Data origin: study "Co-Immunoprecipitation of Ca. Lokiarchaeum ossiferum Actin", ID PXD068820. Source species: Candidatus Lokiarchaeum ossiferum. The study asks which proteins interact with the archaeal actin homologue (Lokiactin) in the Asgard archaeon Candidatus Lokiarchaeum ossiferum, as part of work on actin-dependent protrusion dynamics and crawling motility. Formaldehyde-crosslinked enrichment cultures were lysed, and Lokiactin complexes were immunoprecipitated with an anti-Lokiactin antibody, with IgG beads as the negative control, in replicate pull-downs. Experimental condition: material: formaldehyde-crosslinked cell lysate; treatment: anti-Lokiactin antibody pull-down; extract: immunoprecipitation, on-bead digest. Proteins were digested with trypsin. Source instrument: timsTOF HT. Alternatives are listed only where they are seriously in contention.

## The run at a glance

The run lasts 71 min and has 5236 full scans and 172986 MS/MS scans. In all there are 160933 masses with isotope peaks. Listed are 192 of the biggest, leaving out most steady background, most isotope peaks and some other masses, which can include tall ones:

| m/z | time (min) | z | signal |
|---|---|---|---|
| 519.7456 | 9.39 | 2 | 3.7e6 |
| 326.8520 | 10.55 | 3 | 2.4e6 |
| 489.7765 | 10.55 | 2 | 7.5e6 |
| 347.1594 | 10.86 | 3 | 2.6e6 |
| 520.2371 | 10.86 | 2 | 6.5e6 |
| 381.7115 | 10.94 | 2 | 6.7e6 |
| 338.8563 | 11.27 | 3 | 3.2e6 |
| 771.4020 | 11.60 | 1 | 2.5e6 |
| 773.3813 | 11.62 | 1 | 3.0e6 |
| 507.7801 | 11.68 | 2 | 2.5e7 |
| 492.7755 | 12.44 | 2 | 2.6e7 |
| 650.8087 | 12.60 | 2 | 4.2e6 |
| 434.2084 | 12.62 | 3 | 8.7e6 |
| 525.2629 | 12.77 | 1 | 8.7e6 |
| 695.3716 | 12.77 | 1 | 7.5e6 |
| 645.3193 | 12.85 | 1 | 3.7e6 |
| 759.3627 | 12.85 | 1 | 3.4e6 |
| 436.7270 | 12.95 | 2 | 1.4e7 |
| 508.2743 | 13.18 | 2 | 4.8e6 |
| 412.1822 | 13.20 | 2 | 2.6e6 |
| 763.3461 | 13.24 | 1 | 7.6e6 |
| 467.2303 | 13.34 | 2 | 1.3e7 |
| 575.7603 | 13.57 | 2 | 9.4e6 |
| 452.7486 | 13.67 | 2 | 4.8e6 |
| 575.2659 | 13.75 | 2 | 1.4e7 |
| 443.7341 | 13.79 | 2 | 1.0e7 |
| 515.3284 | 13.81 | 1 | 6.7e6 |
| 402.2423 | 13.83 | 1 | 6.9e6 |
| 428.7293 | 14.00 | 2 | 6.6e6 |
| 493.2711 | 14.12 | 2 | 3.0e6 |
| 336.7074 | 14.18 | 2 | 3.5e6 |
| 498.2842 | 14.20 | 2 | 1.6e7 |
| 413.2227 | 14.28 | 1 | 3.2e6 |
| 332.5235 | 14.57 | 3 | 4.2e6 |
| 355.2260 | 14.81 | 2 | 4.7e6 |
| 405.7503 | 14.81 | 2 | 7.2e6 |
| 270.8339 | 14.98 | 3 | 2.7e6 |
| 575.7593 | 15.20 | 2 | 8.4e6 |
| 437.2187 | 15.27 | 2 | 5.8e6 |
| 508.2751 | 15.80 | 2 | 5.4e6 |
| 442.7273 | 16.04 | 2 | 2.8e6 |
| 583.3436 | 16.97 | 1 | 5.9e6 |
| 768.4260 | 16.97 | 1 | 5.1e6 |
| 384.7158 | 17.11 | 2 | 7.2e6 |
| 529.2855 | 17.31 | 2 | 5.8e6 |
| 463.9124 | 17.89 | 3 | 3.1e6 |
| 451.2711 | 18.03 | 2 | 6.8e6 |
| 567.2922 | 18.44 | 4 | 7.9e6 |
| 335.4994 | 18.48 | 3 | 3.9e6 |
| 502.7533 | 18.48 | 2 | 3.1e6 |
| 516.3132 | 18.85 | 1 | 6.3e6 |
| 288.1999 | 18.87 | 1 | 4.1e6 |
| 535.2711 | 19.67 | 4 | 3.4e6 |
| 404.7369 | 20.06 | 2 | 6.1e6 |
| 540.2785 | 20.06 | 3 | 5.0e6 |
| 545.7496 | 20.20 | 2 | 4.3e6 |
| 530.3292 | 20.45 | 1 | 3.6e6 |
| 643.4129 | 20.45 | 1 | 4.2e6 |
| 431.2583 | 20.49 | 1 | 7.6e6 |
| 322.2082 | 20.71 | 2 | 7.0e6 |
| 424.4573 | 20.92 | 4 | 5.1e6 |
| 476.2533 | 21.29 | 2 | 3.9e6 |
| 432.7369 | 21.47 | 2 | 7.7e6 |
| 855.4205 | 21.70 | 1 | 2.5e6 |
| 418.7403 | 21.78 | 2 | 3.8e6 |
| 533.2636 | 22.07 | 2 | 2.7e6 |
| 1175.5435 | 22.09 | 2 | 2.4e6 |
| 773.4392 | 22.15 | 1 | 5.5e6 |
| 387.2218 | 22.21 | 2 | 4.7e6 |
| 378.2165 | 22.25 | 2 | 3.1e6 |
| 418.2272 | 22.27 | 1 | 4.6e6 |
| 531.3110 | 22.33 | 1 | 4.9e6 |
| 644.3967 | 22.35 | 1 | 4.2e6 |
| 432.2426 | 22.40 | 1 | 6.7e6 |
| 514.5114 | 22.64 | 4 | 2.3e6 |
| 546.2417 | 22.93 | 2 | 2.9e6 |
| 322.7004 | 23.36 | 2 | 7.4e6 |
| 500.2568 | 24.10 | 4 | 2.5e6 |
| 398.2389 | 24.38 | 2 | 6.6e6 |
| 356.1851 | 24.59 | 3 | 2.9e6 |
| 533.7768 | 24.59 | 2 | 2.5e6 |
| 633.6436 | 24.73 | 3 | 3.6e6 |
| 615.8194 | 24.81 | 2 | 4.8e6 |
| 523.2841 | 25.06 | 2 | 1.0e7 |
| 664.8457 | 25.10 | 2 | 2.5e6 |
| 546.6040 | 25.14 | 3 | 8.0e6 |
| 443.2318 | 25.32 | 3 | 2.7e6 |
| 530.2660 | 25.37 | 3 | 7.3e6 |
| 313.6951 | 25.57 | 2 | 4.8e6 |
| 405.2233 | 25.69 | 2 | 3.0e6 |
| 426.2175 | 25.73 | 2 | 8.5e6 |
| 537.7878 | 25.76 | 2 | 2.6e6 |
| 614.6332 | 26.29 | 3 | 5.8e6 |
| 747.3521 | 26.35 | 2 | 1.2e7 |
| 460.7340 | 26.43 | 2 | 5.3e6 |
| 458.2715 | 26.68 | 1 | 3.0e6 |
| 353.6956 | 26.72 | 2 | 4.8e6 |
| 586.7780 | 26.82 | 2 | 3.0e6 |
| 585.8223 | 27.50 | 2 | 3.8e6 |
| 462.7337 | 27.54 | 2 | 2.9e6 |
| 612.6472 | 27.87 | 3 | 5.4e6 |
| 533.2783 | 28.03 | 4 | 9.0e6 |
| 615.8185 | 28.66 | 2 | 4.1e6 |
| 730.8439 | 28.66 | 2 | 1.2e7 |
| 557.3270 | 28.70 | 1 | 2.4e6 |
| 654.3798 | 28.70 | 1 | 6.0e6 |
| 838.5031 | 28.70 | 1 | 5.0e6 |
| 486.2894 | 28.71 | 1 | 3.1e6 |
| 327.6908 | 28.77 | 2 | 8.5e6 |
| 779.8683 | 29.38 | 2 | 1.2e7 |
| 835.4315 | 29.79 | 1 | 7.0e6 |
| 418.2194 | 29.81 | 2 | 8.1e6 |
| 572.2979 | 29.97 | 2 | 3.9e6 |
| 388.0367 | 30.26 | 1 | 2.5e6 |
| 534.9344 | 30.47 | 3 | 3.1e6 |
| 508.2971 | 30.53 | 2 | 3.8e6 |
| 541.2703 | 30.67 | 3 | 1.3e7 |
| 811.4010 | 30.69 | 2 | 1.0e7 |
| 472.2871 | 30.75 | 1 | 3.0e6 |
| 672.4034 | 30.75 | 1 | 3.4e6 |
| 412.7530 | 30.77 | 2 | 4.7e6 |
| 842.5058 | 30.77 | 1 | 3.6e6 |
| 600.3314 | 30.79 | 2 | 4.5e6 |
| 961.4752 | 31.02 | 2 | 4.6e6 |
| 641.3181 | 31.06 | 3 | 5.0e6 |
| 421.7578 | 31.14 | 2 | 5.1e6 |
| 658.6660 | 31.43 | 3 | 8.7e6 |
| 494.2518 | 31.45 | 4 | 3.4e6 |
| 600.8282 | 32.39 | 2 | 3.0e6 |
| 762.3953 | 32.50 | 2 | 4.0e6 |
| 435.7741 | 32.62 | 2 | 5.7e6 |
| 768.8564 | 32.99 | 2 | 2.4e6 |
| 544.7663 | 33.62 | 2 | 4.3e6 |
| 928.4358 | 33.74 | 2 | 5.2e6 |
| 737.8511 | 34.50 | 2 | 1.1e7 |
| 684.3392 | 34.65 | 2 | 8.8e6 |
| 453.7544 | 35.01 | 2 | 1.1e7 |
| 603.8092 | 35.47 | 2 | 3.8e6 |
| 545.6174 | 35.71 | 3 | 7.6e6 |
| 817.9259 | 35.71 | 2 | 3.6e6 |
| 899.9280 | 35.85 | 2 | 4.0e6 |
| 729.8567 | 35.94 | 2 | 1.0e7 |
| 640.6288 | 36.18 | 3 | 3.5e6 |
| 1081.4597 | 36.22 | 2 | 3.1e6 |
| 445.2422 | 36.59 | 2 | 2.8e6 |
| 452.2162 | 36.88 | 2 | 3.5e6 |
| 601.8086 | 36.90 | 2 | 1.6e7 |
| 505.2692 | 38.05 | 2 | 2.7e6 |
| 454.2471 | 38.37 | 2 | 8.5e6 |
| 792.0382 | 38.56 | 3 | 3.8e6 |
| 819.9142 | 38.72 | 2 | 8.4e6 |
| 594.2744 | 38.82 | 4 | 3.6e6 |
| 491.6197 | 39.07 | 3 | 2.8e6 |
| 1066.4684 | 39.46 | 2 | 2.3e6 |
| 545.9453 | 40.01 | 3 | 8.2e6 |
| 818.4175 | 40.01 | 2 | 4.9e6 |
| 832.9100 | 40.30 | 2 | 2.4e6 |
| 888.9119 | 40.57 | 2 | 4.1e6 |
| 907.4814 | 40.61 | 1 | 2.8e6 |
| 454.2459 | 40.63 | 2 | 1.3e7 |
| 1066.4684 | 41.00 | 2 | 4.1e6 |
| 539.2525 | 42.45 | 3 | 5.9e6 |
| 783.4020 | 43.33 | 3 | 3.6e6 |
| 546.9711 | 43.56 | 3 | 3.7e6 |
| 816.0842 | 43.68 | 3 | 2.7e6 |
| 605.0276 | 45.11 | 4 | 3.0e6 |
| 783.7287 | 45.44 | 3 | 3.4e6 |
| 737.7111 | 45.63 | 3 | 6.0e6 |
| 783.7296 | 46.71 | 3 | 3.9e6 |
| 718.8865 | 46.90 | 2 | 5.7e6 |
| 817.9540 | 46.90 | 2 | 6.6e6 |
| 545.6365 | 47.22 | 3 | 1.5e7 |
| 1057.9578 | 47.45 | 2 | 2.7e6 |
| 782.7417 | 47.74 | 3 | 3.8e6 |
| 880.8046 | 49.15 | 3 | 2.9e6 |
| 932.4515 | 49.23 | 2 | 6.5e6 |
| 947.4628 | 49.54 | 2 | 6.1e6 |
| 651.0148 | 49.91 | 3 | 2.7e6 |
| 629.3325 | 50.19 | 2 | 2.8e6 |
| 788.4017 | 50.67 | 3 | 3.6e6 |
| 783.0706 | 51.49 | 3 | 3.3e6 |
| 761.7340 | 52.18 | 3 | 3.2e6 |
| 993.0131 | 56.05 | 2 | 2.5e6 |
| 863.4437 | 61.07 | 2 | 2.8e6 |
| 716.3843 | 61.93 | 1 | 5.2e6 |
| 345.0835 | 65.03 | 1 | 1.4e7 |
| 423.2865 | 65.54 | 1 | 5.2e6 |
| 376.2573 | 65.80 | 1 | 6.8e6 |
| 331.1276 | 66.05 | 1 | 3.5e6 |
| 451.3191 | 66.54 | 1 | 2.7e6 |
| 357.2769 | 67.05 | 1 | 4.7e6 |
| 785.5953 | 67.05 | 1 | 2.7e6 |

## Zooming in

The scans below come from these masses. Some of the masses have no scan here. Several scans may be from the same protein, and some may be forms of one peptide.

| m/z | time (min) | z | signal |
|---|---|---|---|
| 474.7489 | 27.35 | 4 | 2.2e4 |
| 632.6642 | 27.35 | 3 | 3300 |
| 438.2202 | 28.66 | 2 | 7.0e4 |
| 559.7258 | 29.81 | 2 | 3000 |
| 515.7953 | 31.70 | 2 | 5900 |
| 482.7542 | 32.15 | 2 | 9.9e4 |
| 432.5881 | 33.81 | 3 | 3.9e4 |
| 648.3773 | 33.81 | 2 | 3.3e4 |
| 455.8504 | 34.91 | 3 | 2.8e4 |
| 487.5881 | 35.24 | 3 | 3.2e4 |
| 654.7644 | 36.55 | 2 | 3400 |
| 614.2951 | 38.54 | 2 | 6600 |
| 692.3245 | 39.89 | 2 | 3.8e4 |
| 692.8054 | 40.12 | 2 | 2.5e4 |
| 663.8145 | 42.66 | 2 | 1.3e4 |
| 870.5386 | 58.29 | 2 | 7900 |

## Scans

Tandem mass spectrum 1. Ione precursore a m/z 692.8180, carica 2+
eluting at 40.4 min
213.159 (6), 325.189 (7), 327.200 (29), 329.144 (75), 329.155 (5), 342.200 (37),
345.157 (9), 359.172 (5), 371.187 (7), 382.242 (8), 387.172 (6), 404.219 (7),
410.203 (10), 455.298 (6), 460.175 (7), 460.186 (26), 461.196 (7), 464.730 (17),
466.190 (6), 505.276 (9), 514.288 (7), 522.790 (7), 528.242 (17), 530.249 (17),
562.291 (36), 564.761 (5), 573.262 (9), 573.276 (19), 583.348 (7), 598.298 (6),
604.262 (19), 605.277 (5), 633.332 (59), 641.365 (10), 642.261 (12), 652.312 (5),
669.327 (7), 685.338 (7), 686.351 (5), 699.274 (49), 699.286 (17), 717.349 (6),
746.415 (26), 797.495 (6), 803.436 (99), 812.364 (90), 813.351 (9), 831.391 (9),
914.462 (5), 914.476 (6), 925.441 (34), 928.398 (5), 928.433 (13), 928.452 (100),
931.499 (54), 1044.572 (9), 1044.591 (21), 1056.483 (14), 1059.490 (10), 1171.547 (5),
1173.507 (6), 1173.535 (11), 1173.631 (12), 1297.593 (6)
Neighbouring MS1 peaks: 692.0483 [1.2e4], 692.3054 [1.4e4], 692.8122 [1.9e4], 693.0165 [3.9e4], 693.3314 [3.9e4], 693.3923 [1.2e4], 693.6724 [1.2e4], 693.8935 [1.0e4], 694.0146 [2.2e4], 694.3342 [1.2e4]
Annotation: b(3) at 329.144; internal-VNM at 345.157; internal-NMI at 359.172; b(4) at 460.186; b(5) at 573.276; y(5) at 642.261; b(6)-NH3 at 669.327; b(6) at 686.351; y(6) at 699.274; y(7) at 812.364; y(8) at 925.441; y(9) at 1056.483
Top candidate: DVNMIIGN(deam)GYC(cam)K, probability 0.80 / something unlisted, probability 0.20
From: L-erythro-3,5-diaminohexanoate dehydrogenase N-terminal domain-containing protein (NEF87_002591, A0ABY6HUP6), if the peptide is right

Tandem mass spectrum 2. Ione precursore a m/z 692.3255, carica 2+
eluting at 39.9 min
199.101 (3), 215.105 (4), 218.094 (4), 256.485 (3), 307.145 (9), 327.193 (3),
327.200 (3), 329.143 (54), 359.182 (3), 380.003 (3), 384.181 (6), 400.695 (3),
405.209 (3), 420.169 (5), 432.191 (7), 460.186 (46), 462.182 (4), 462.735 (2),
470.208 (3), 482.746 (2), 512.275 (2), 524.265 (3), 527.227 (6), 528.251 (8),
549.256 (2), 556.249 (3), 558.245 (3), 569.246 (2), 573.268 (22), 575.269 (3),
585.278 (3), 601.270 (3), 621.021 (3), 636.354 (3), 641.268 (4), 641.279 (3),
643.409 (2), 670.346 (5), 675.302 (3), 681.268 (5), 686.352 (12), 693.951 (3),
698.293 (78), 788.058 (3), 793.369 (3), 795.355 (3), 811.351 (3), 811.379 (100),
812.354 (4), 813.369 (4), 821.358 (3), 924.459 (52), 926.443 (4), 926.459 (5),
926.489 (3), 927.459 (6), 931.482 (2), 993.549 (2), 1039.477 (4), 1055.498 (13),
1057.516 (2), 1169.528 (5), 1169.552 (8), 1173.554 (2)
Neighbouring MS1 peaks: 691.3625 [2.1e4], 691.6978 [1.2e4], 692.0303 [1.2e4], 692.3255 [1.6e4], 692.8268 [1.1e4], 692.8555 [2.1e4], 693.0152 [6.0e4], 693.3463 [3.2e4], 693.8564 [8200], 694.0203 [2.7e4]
Annotation: b(2) at 215.105; y(2) at 307.145; b(3) at 329.143; a(4) at 432.191; b(4) at 460.186; y(8)^2 at 462.735; y(3) at 470.208; y(4) at 527.227; y(9)^2 at 528.251; b(5)-NH3 at 556.249; b(5) at 573.268; y(10)^2 at 585.278; y(5) at 641.268; y(6)-NH3 at 681.268; b(6) at 686.352; y(6) at 698.293; y(7) at 811.379; y(8) at 924.459; y(9) at 1055.498; y(10) at 1169.552
Top candidate: DVNMIIGNGYC(cam)K, probability 0.99
From: L-erythro-3,5-diaminohexanoate dehydrogenase N-terminal domain-containing protein (NEF87_002591, A0ABY6HUP6)

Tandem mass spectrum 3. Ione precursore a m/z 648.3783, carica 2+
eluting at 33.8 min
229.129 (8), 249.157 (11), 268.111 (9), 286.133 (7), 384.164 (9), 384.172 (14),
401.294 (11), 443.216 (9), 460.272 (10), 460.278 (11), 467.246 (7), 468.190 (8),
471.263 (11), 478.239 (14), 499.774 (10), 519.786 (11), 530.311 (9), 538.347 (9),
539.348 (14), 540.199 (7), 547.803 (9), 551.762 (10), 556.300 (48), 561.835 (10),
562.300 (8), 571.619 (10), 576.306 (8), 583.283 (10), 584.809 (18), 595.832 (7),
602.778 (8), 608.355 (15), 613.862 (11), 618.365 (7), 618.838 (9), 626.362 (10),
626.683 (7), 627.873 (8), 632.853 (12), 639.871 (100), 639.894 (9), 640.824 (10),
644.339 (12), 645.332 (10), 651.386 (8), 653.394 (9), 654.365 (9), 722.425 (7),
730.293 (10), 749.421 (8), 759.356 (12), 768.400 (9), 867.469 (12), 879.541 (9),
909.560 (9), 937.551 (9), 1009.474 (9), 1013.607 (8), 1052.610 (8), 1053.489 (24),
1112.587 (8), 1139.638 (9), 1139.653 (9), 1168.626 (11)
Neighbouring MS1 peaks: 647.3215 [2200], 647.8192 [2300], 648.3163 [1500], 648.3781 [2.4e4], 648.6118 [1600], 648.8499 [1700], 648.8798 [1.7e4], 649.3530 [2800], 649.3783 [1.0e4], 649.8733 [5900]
Annotation: y(2)-NH3 at 229.129; b(10)-NH3^2 at 460.272; y(5) at 530.311; y(6)-NH3 at 626.362; precursor-NH3^2 at 639.871; b(8)-NH3 at 749.421; b(9) at 879.541; y(12) at 1139.653
Top candidate: RAGPTGLILGNAR, probability 0.90
From: L-erythro-3,5-diaminohexanoate dehydrogenase N-terminal domain-containing protein (NEF87_002591, A0ABY6HUP6)

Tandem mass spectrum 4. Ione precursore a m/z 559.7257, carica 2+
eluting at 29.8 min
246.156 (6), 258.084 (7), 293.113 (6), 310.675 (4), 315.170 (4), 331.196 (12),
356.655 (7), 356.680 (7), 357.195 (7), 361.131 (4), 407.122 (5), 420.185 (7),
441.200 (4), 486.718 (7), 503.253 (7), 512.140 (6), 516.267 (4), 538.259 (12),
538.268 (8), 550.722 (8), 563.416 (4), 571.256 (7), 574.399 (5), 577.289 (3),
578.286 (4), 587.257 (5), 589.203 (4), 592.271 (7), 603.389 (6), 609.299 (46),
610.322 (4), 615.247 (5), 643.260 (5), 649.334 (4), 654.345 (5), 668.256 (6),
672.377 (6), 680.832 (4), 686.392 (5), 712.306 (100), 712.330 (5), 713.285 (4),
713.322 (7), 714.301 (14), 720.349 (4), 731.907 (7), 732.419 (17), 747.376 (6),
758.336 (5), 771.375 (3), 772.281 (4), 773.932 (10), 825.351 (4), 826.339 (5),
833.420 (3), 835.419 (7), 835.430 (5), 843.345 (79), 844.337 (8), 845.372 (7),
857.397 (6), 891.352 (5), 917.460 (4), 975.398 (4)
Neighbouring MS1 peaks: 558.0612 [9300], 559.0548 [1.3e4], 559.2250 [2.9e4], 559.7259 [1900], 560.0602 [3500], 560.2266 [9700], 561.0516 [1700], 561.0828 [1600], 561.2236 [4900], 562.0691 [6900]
Annotation: y(2) at 246.156; internal-YE at 293.113; y(6)^2 at 356.655; y(4) at 538.259; precursor-H2O^2 at 550.722; y(5)-NH3 at 592.271; y(5) at 609.299; y(6) at 712.306; y(7)-H2O at 825.351; y(7) at 843.345
Top candidate: SGMMCAYEAR, probability 0.99
From: L-erythro-3,5-diaminohexanoate dehydrogenase N-terminal domain-containing protein (NEF87_002591, A0ABY6HUP6)

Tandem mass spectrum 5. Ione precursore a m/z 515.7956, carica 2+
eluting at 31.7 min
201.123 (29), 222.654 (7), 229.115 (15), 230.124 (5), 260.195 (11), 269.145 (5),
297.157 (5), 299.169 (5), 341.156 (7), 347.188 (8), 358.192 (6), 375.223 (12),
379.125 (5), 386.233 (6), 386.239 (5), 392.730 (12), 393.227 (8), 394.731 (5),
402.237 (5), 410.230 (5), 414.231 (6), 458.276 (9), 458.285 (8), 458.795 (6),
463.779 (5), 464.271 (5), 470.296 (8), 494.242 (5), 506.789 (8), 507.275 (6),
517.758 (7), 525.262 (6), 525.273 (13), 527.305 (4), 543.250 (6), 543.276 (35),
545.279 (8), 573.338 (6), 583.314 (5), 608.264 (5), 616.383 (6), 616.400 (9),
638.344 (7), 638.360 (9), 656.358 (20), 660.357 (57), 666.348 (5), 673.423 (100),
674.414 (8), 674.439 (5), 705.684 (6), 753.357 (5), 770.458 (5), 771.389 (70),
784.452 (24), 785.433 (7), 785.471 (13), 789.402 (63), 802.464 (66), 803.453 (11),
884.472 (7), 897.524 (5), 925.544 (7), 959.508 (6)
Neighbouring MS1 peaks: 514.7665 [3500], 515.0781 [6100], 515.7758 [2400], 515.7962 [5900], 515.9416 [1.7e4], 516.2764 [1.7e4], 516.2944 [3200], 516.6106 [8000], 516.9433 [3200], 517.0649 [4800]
Annotation: a(2) at 201.123; b(2) at 229.115; y(2) at 260.195; y(3)-NH3 at 358.192; y(3) at 375.223; y(7)-H2O^2 at 392.730; y(7)-NH3^2 at 393.227; internal-GKID at 414.231; y(8)^2 at 458.276; y(4)-H2O at 470.296; precursor-H2O^2 at 506.789; precursor-NH3^2 at 507.275; b(5)-H2O at 525.262; b(5) at 543.276; y(5) at 616.400; b(6)-H2O at 638.344; b(6) at 656.358; y(6) at 673.423; b(7) at 771.389; y(7)-H2O at 784.452; y(7)-NH3 at 785.433; y(7) at 802.464; b(8) at 884.472; y(8)-H2O at 897.524
Top candidate: DLEGKIDLK, probability 0.99
From: L-erythro-3,5-diaminohexanoate dehydrogenase N-terminal domain-containing protein (NEF87_002591, A0ABY6HUP6)

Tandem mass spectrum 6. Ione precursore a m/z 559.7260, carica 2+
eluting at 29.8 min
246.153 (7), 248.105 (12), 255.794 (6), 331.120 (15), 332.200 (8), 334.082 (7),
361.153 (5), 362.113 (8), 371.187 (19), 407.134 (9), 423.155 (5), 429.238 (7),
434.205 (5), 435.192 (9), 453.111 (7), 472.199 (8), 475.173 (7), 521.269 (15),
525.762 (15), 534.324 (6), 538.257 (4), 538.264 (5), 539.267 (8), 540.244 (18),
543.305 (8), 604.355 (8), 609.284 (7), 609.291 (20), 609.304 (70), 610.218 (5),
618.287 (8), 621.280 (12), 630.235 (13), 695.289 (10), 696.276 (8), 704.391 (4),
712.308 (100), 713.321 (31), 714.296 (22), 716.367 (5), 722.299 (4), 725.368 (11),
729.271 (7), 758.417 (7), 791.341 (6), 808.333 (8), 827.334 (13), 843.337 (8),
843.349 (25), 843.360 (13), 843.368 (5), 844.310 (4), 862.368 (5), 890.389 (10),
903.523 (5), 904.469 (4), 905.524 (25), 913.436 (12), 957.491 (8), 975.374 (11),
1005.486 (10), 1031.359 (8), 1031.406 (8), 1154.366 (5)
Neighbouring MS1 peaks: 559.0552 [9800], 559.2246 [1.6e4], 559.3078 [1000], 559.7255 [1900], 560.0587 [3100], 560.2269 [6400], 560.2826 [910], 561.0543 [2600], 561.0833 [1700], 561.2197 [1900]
Same precursor as scan 4 and at about the same time. The peaks in common include scan 4's y(2), y(4), y(5), y(6) and y(7).
Annotation: y(2) at 246.153; a(3) at 248.105; b(4) at 407.134; y(4) at 538.264; y(5) at 609.304; y(6)-NH3 at 695.289; y(6) at 712.308; y(7) at 843.349; y(9) at 1031.406
Top candidate: SGMMCAYEAR, probability 0.99
From: L-erythro-3,5-diaminohexanoate dehydrogenase N-terminal domain-containing protein (NEF87_002591, A0ABY6HUP6)

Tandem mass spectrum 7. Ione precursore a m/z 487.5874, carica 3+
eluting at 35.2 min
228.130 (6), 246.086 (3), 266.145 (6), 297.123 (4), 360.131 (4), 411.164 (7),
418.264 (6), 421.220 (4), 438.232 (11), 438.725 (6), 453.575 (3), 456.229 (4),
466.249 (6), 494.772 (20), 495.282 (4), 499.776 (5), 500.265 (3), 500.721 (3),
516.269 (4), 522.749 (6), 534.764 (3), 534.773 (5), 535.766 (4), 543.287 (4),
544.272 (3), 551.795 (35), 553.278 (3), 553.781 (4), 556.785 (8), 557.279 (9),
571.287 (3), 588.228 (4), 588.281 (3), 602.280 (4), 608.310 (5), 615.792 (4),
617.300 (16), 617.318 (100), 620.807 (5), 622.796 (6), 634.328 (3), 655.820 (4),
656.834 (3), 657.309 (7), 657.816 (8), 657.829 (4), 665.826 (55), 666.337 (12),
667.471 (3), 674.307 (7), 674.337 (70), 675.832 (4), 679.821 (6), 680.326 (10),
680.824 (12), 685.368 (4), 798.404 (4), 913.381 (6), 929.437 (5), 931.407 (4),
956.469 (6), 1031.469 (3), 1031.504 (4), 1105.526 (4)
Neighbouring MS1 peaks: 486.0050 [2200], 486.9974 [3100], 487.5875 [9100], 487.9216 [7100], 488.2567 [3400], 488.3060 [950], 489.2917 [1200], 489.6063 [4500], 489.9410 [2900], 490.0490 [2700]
Annotation: b(2) at 228.130; internal-NMN at 360.131; y(4) at 418.264; y(8)^2 at 438.232; b(8)-NH3^2 at 456.229; y(9)^2 at 494.772; y(5)-NH3 at 516.269; y(10)-NH3^2 at 543.287; y(10)^2 at 551.795; y(11)-H2O^2 at 608.310; y(11)^2 at 617.318; b(11)-NH3^2 at 620.807; b(12)^2 at 657.829; y(12)-NH3^2 at 665.826; y(12)^2 at 674.337
Top candidate: LNMNIDRADITGK, probability 0.99
From: L-erythro-3,5-diaminohexanoate dehydrogenase N-terminal domain-containing protein (NEF87_002591, A0ABY6HUP6)

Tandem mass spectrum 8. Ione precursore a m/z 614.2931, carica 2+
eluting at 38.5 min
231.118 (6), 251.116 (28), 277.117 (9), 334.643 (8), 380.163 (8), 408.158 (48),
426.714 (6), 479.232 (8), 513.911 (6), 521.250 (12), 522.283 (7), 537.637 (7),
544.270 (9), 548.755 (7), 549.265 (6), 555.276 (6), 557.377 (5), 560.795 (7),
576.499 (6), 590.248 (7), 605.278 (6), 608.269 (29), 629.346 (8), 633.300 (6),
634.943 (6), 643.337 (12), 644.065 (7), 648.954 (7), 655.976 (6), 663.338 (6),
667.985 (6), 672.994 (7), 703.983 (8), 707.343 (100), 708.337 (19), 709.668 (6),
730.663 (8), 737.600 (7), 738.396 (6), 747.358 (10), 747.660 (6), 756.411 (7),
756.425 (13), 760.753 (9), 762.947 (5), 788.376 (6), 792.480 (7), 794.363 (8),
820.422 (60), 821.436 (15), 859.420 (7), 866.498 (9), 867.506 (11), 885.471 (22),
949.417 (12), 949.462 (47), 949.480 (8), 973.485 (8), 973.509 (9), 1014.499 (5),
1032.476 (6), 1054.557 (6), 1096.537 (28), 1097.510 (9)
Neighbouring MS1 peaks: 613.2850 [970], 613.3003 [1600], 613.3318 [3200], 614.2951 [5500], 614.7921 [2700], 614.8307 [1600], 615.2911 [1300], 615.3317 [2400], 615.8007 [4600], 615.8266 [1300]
Annotation: internal-FE at 277.117; a(3) at 380.163; b(3) at 408.158; y(4) at 479.232; b(4) at 521.250; y(5)-CH4SO at 544.270; precursor-H2O^2 at 605.278; y(5) at 608.269; y(6)-CH4SO at 643.337; y(6) at 707.343; y(7)-CH4SO at 756.425; y(7) at 820.422; y(8)-CH4SO at 885.471; y(8) at 949.462; y(9) at 1096.537
Top candidate: MFEIVEM(ox)QGK, probability 0.99
From: L-erythro-3,5-diaminohexanoate dehydrogenase N-terminal domain-containing protein (NEF87_002591, A0ABY6HUP6)

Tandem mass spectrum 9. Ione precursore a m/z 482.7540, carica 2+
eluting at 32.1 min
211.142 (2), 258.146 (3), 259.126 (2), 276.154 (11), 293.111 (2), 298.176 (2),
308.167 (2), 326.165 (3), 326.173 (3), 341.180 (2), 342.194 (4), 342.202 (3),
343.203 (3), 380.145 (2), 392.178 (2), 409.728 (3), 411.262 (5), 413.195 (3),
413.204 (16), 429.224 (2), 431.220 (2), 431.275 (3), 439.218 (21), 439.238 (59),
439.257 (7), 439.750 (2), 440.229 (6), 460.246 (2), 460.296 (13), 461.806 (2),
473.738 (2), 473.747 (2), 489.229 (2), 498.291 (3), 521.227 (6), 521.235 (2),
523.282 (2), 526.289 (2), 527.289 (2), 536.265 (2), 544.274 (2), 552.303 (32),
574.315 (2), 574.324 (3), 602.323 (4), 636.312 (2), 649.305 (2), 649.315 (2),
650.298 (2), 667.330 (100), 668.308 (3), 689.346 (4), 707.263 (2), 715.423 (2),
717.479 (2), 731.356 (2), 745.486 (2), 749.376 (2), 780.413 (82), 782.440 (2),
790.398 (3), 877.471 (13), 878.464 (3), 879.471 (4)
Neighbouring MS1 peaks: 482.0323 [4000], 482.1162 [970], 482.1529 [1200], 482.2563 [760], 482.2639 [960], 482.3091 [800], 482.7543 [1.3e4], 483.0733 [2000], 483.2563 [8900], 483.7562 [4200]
Annotation: internal-PI at 211.142; y(2)-H2O at 258.146; y(2)-NH3 at 259.126; y(2) at 276.154; internal-YE at 293.111; b(3) at 298.176; internal-PID at 326.173; internal-IDI at 342.202; internal-DIY at 392.178; b(4) at 413.204; y(3) at 439.218; y(7)^2 at 439.238; internal-PIDI at 439.257; precursor-H2O^2 at 473.747; a(5) at 498.291; internal-DIYE at 521.227; b(5) at 526.289; y(4) at 552.303; internal-PIDIY at 602.323; y(5)-H2O at 649.315; y(5)-NH3 at 650.298; y(5) at 667.330; b(6) at 689.346; y(6) at 780.413; y(7) at 877.471
Top candidate: SPIDIYEK, probability 0.99
From: L-erythro-3,5-diaminohexanoate dehydrogenase N-terminal domain-containing protein (NEF87_002591, A0ABY6HUP6)

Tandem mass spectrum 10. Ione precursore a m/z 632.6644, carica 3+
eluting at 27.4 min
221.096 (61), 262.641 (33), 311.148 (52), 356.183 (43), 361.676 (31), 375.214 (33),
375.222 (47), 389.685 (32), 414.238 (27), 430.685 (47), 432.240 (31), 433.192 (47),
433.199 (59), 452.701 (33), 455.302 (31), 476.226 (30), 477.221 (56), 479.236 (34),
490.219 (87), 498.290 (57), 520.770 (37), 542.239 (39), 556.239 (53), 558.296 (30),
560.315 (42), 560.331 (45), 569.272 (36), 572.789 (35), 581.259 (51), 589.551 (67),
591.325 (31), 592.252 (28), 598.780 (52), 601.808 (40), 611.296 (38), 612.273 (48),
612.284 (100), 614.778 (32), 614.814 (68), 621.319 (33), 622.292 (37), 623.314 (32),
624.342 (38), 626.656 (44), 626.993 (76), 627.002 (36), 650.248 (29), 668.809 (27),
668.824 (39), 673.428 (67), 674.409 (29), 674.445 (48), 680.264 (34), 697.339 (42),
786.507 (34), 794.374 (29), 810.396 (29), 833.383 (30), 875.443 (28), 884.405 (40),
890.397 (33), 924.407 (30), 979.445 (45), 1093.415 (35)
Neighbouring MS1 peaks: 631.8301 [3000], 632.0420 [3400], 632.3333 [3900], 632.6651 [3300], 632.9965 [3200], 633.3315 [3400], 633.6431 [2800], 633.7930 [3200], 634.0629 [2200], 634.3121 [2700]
Annotation: y(3) at 375.222; b(7)^2 at 389.685; internal-GKVE at 414.238; b(8)^2 at 433.199; b(9)-H2O^2 at 452.701; b(10)^2 at 490.219; y(5) at 560.331; b(12)^2 at 612.284; precursor-H2O^3 at 626.656; precursor-NH3^3 at 626.993; b(13)^2 at 668.824; y(6) at 673.428; b(14)^2 at 697.339; y(7) at 786.507; b(17)^2 at 875.443; b(10) at 979.445
Top candidate: HRNPDTGSGGMLLGKVEK, probability 0.99
From: L-erythro-3,5-diaminohexanoate dehydrogenase N-terminal domain-containing protein (NEF87_002591, A0ABY6HUP6)

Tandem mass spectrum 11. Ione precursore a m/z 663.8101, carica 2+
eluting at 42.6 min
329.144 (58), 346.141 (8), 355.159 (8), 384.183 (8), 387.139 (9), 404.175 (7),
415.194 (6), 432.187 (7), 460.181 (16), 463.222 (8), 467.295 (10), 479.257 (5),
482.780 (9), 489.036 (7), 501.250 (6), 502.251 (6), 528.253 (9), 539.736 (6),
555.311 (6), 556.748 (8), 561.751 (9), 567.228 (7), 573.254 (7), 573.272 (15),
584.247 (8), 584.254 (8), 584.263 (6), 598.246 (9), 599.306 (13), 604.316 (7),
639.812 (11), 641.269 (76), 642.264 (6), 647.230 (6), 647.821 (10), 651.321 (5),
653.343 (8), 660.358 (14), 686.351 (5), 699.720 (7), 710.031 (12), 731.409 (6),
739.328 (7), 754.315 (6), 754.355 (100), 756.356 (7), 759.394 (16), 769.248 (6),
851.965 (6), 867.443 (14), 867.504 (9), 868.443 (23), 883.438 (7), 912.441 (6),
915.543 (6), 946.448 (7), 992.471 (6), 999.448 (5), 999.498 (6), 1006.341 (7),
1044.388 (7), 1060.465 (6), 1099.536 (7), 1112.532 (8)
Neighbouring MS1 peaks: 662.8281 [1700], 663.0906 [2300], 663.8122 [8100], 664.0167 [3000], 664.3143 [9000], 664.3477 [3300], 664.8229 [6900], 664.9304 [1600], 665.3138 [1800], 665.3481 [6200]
Relative to scan 2, the neutral mass is about 57.03 Da lighter. Recurring here: scan 2's b(3), b(4), b(5) and b(6). Moved by the same mass: scan 2's y(5) to 584.247, y(6) to 641.269, y(7) to 754.355, y(8) to 867.443, y(10) to 1112.532.
Annotation: b(3) at 329.144; a(4) at 432.187; b(4) at 460.181; y(5)-NH3 at 567.228; b(5) at 573.272; y(5) at 584.247; y(6) at 641.269; b(6) at 686.351; y(7) at 754.355; y(8) at 867.443; b(10)-NH3 at 1060.465; y(10) at 1112.532
Top candidate: DVNMIIGNGYCK, probability 0.99
From: L-erythro-3,5-diaminohexanoate dehydrogenase N-terminal domain-containing protein (NEF87_002591, A0ABY6HUP6)

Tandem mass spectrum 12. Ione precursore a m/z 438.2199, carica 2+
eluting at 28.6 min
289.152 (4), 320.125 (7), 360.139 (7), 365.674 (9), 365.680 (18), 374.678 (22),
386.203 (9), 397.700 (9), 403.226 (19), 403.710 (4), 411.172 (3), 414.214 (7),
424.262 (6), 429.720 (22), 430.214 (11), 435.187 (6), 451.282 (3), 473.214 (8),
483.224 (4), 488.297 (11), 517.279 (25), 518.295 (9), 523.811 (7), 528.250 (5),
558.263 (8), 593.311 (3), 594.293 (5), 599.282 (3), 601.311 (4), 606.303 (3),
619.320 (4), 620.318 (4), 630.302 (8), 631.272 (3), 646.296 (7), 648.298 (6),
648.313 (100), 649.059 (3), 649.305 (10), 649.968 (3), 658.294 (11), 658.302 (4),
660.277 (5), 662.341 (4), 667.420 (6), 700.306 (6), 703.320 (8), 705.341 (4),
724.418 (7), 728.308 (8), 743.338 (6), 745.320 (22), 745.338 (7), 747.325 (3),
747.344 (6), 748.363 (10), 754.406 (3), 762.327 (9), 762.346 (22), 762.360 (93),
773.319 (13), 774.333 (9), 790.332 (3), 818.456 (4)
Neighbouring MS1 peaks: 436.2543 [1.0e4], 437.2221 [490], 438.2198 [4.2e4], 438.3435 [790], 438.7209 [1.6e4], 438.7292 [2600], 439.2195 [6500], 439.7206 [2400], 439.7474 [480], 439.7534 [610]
Annotation: y(3)-NH3 at 386.203; y(3) at 403.226; b(4) at 473.214; y(4) at 517.279; y(5)-H2O at 630.302; y(5) at 648.313; y(6)-NH3 at 745.338; y(6) at 762.360
Top candidate: LNMNIDR, probability 0.90
From: L-erythro-3,5-diaminohexanoate dehydrogenase N-terminal domain-containing protein (NEF87_002591, A0ABY6HUP6)

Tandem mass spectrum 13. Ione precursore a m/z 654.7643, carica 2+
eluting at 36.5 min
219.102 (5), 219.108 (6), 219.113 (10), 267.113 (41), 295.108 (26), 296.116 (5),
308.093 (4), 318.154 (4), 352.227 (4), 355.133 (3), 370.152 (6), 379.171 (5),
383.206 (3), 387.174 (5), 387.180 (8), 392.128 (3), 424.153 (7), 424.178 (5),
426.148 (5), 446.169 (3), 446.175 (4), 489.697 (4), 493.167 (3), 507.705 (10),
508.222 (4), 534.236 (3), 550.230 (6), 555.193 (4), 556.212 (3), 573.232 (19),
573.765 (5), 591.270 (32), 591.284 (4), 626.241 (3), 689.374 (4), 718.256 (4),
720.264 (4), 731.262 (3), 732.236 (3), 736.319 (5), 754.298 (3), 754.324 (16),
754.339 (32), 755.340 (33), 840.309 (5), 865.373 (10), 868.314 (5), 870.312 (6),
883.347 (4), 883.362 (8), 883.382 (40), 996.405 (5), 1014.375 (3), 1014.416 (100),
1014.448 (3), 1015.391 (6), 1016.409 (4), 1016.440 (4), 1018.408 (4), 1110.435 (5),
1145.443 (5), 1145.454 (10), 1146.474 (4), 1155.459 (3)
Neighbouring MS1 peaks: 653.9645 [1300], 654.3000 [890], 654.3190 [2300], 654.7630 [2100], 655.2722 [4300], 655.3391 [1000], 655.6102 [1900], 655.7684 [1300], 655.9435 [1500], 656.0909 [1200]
Annotation: a(2) at 267.113; b(2) at 295.108; y(3)-NH3 at 370.152; y(3) at 387.180; internal-MME at 392.128; internal-MEY at 424.153; b(3) at 426.148; y(8)^2 at 507.705; b(4) at 555.193; y(9)^2 at 573.232; y(5) at 591.270; b(5) at 718.256; y(6) at 754.339; y(7)-H2O at 865.373; y(7) at 883.382; y(8)-H2O at 996.405; y(8) at 1014.416; y(9) at 1145.454
Top candidate: YMMEYGFCHK, probability 0.99
From: L-erythro-3,5-diaminohexanoate dehydrogenase N-terminal domain-containing protein (NEF87_002591, A0ABY6HUP6)

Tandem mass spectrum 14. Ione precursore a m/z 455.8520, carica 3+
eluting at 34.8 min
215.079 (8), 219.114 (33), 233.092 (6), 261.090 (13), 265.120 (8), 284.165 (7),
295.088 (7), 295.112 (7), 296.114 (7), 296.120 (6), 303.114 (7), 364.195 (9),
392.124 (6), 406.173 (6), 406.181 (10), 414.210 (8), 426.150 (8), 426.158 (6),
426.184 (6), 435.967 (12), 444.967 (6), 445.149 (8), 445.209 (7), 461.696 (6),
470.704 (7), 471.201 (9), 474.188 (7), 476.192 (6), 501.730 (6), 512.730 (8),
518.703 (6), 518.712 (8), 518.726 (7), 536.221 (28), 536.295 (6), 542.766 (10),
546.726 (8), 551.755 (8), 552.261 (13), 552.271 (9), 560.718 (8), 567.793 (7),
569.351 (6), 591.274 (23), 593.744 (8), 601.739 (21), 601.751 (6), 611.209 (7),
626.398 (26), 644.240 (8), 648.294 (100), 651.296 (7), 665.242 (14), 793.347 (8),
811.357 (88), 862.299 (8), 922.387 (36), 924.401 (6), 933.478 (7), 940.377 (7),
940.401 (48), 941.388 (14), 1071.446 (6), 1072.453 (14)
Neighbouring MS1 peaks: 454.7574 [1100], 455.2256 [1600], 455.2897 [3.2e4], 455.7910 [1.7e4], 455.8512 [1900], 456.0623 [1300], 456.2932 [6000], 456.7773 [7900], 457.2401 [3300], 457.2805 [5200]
Relative to scan 13, this peptide measures about 57.02 Da heavier. The peaks in common include that scan's b(2) and b(3). Moved by the same mass, divided by the ion's charge: scan 13's y(5) to 648.294, y(6) to 811.357, y(7) to 940.401, y(8) to 1071.446, y(8)^2 to 536.221.
Annotation: internal-ME at 261.090; b(2) at 295.112; y(6)^2 at 406.181; b(3) at 426.150; y(7)-H2O^2 at 461.696; y(7)^2 at 470.704; y(8)^2 at 536.221; y(4) at 591.274; y(9)^2 at 601.739; y(5) at 648.294; y(6) at 811.357; y(7)-H2O at 922.387; y(7) at 940.401; y(8) at 1071.446
Top candidate: YMMEYGFC(cam)HK, probability 0.99
From: L-erythro-3,5-diaminohexanoate dehydrogenase N-terminal domain-containing protein (NEF87_002591, A0ABY6HUP6)

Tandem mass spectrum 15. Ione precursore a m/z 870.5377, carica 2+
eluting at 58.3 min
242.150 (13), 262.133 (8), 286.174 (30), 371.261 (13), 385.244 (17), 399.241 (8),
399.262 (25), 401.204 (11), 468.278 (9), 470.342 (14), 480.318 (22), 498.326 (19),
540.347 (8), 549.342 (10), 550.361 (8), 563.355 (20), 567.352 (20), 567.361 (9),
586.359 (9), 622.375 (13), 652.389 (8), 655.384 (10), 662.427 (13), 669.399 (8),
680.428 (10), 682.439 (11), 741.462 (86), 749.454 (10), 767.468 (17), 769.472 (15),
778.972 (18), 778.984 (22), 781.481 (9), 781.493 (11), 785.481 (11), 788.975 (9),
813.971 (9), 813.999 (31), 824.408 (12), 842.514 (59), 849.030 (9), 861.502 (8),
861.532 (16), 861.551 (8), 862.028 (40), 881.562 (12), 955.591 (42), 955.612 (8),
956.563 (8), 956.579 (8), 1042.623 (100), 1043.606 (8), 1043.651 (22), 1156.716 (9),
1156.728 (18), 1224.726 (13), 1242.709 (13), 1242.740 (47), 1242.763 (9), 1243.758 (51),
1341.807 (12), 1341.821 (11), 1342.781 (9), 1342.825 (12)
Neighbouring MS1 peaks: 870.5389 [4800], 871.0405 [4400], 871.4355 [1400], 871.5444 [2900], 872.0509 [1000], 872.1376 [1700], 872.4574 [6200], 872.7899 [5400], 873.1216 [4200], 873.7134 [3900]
Annotation: b(3) at 286.174; internal-ATLV at 385.244; b(4) at 399.262; b(5)-H2O at 480.318; b(5) at 498.326; b(6)-H2O at 567.352; b(7)-H2O at 680.428; y(6) at 741.462; b(8)-H2O at 767.468; y(14)-H2O^2 at 769.472; b(8) at 785.481; b(15)-NH3^2 at 788.975; y(15)^2 at 813.999; y(7) at 842.514; precursor-H2O^2 at 861.532; precursor-NH3^2 at 862.028; y(8) at 955.591; y(9) at 1042.623; y(11)-H2O at 1224.726; y(11) at 1242.740; y(12) at 1341.807
Top candidate: IATLVSLSLTPLRIDK, probability 0.99
From: L-erythro-3,5-diaminohexanoate dehydrogenase N-terminal domain-containing protein (NEF87_002591, A0ABY6HUP6)

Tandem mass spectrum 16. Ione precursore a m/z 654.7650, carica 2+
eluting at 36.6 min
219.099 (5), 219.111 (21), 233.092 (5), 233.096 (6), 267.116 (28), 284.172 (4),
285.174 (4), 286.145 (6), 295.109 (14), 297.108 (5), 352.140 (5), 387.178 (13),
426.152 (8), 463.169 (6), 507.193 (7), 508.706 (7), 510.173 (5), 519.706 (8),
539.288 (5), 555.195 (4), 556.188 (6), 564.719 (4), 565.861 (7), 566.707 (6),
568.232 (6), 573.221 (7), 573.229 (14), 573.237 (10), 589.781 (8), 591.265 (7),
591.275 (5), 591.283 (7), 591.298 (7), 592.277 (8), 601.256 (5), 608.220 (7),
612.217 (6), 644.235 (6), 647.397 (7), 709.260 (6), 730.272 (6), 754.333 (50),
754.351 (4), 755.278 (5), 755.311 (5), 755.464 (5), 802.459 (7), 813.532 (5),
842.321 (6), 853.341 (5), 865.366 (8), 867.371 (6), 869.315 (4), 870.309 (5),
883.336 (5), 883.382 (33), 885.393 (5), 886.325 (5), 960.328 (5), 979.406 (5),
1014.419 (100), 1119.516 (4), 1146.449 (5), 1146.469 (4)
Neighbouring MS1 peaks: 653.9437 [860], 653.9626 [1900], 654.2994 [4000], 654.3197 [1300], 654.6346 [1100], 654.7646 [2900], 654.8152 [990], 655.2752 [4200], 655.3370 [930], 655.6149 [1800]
Same precursor as scan 13 and at about the same time. Shared peaks include scan 13's b(3), b(4), y(3), y(5), y(6), y(7), y(8) and y(9)^2.
Annotation: a(2) at 267.116; y(2) at 284.172; b(2) at 295.109; y(3) at 387.178; b(3) at 426.152; b(4) at 555.195; y(9)-NH3^2 at 564.719; y(9)^2 at 573.229; y(5) at 591.275; y(6) at 754.333; y(7)-H2O at 865.366; y(7) at 883.382; y(8) at 1014.419
Top candidate: YMMEYGFCHK, probability 0.99
From: L-erythro-3,5-diaminohexanoate dehydrogenase N-terminal domain-containing protein (NEF87_002591, A0ABY6HUP6)

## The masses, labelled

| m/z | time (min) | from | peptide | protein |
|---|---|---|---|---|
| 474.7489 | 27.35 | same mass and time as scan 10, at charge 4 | HRNPDTGSGGMLLGKVEK | L-erythro-3,5-diaminohexanoate dehydrogenase N-terminal domain-containing protein (A0ABY6HUP6) |
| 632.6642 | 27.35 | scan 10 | HRNPDTGSGGMLLGKVEK | L-erythro-3,5-diaminohexanoate dehydrogenase N-terminal domain-containing protein (A0ABY6HUP6) |
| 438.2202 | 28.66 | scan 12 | LNMNIDR | L-erythro-3,5-diaminohexanoate dehydrogenase N-terminal domain-containing protein (A0ABY6HUP6) |
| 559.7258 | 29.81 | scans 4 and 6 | SGMMCAYEAR | L-erythro-3,5-diaminohexanoate dehydrogenase N-terminal domain-containing protein (A0ABY6HUP6) |
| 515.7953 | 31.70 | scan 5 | DLEGKIDLK | L-erythro-3,5-diaminohexanoate dehydrogenase N-terminal domain-containing protein (A0ABY6HUP6) |
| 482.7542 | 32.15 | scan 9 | SPIDIYEK | L-erythro-3,5-diaminohexanoate dehydrogenase N-terminal domain-containing protein (A0ABY6HUP6) |
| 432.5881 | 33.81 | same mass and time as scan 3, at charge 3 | RAGPTGLILGNAR | L-erythro-3,5-diaminohexanoate dehydrogenase N-terminal domain-containing protein (A0ABY6HUP6) |
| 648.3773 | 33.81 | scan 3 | RAGPTGLILGNAR | L-erythro-3,5-diaminohexanoate dehydrogenase N-terminal domain-containing protein (A0ABY6HUP6) |
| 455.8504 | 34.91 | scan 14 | YMMEYGFC(cam)HK | L-erythro-3,5-diaminohexanoate dehydrogenase N-terminal domain-containing protein (A0ABY6HUP6) |
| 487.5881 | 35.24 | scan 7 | LNMNIDRADITGK | L-erythro-3,5-diaminohexanoate dehydrogenase N-terminal domain-containing protein (A0ABY6HUP6) |
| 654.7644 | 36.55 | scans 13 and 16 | YMMEYGFCHK | L-erythro-3,5-diaminohexanoate dehydrogenase N-terminal domain-containing protein (A0ABY6HUP6) |
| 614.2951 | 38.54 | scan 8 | MFEIVEM(ox)QGK | L-erythro-3,5-diaminohexanoate dehydrogenase N-terminal domain-containing protein (A0ABY6HUP6) |
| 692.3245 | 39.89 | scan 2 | DVNMIIGNGYC(cam)K | L-erythro-3,5-diaminohexanoate dehydrogenase N-terminal domain-containing protein (A0ABY6HUP6) |
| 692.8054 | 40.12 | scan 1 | DVNMIIGN(deam)GYC(cam)K (uncertain) | L-erythro-3,5-diaminohexanoate dehydrogenase N-terminal domain-containing protein (A0ABY6HUP6), if the peptide is right |
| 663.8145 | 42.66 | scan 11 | DVNMIIGNGYCK | L-erythro-3,5-diaminohexanoate dehydrogenase N-terminal domain-containing protein (A0ABY6HUP6) |
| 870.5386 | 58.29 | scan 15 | IATLVSLSLTPLRIDK | L-erythro-3,5-diaminohexanoate dehydrogenase N-terminal domain-containing protein (A0ABY6HUP6) |

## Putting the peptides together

- Scans 2, 3, 4, 5, 6, 7, 8, 9, 10, 11, 12, 13, 14, 15 and 16: 11 peptides of L-erythro-3,5-diaminohexanoate dehydrogenase N-terminal domain-containing protein (NEF87_002591, A0ABY6HUP6). These scans cover residues 70-97, 101-109, 114-129, 133-145, 198-207, 209-221, 228-237, 245-252 and 310-321 of its 346 residues. Scan 1 may belong here too.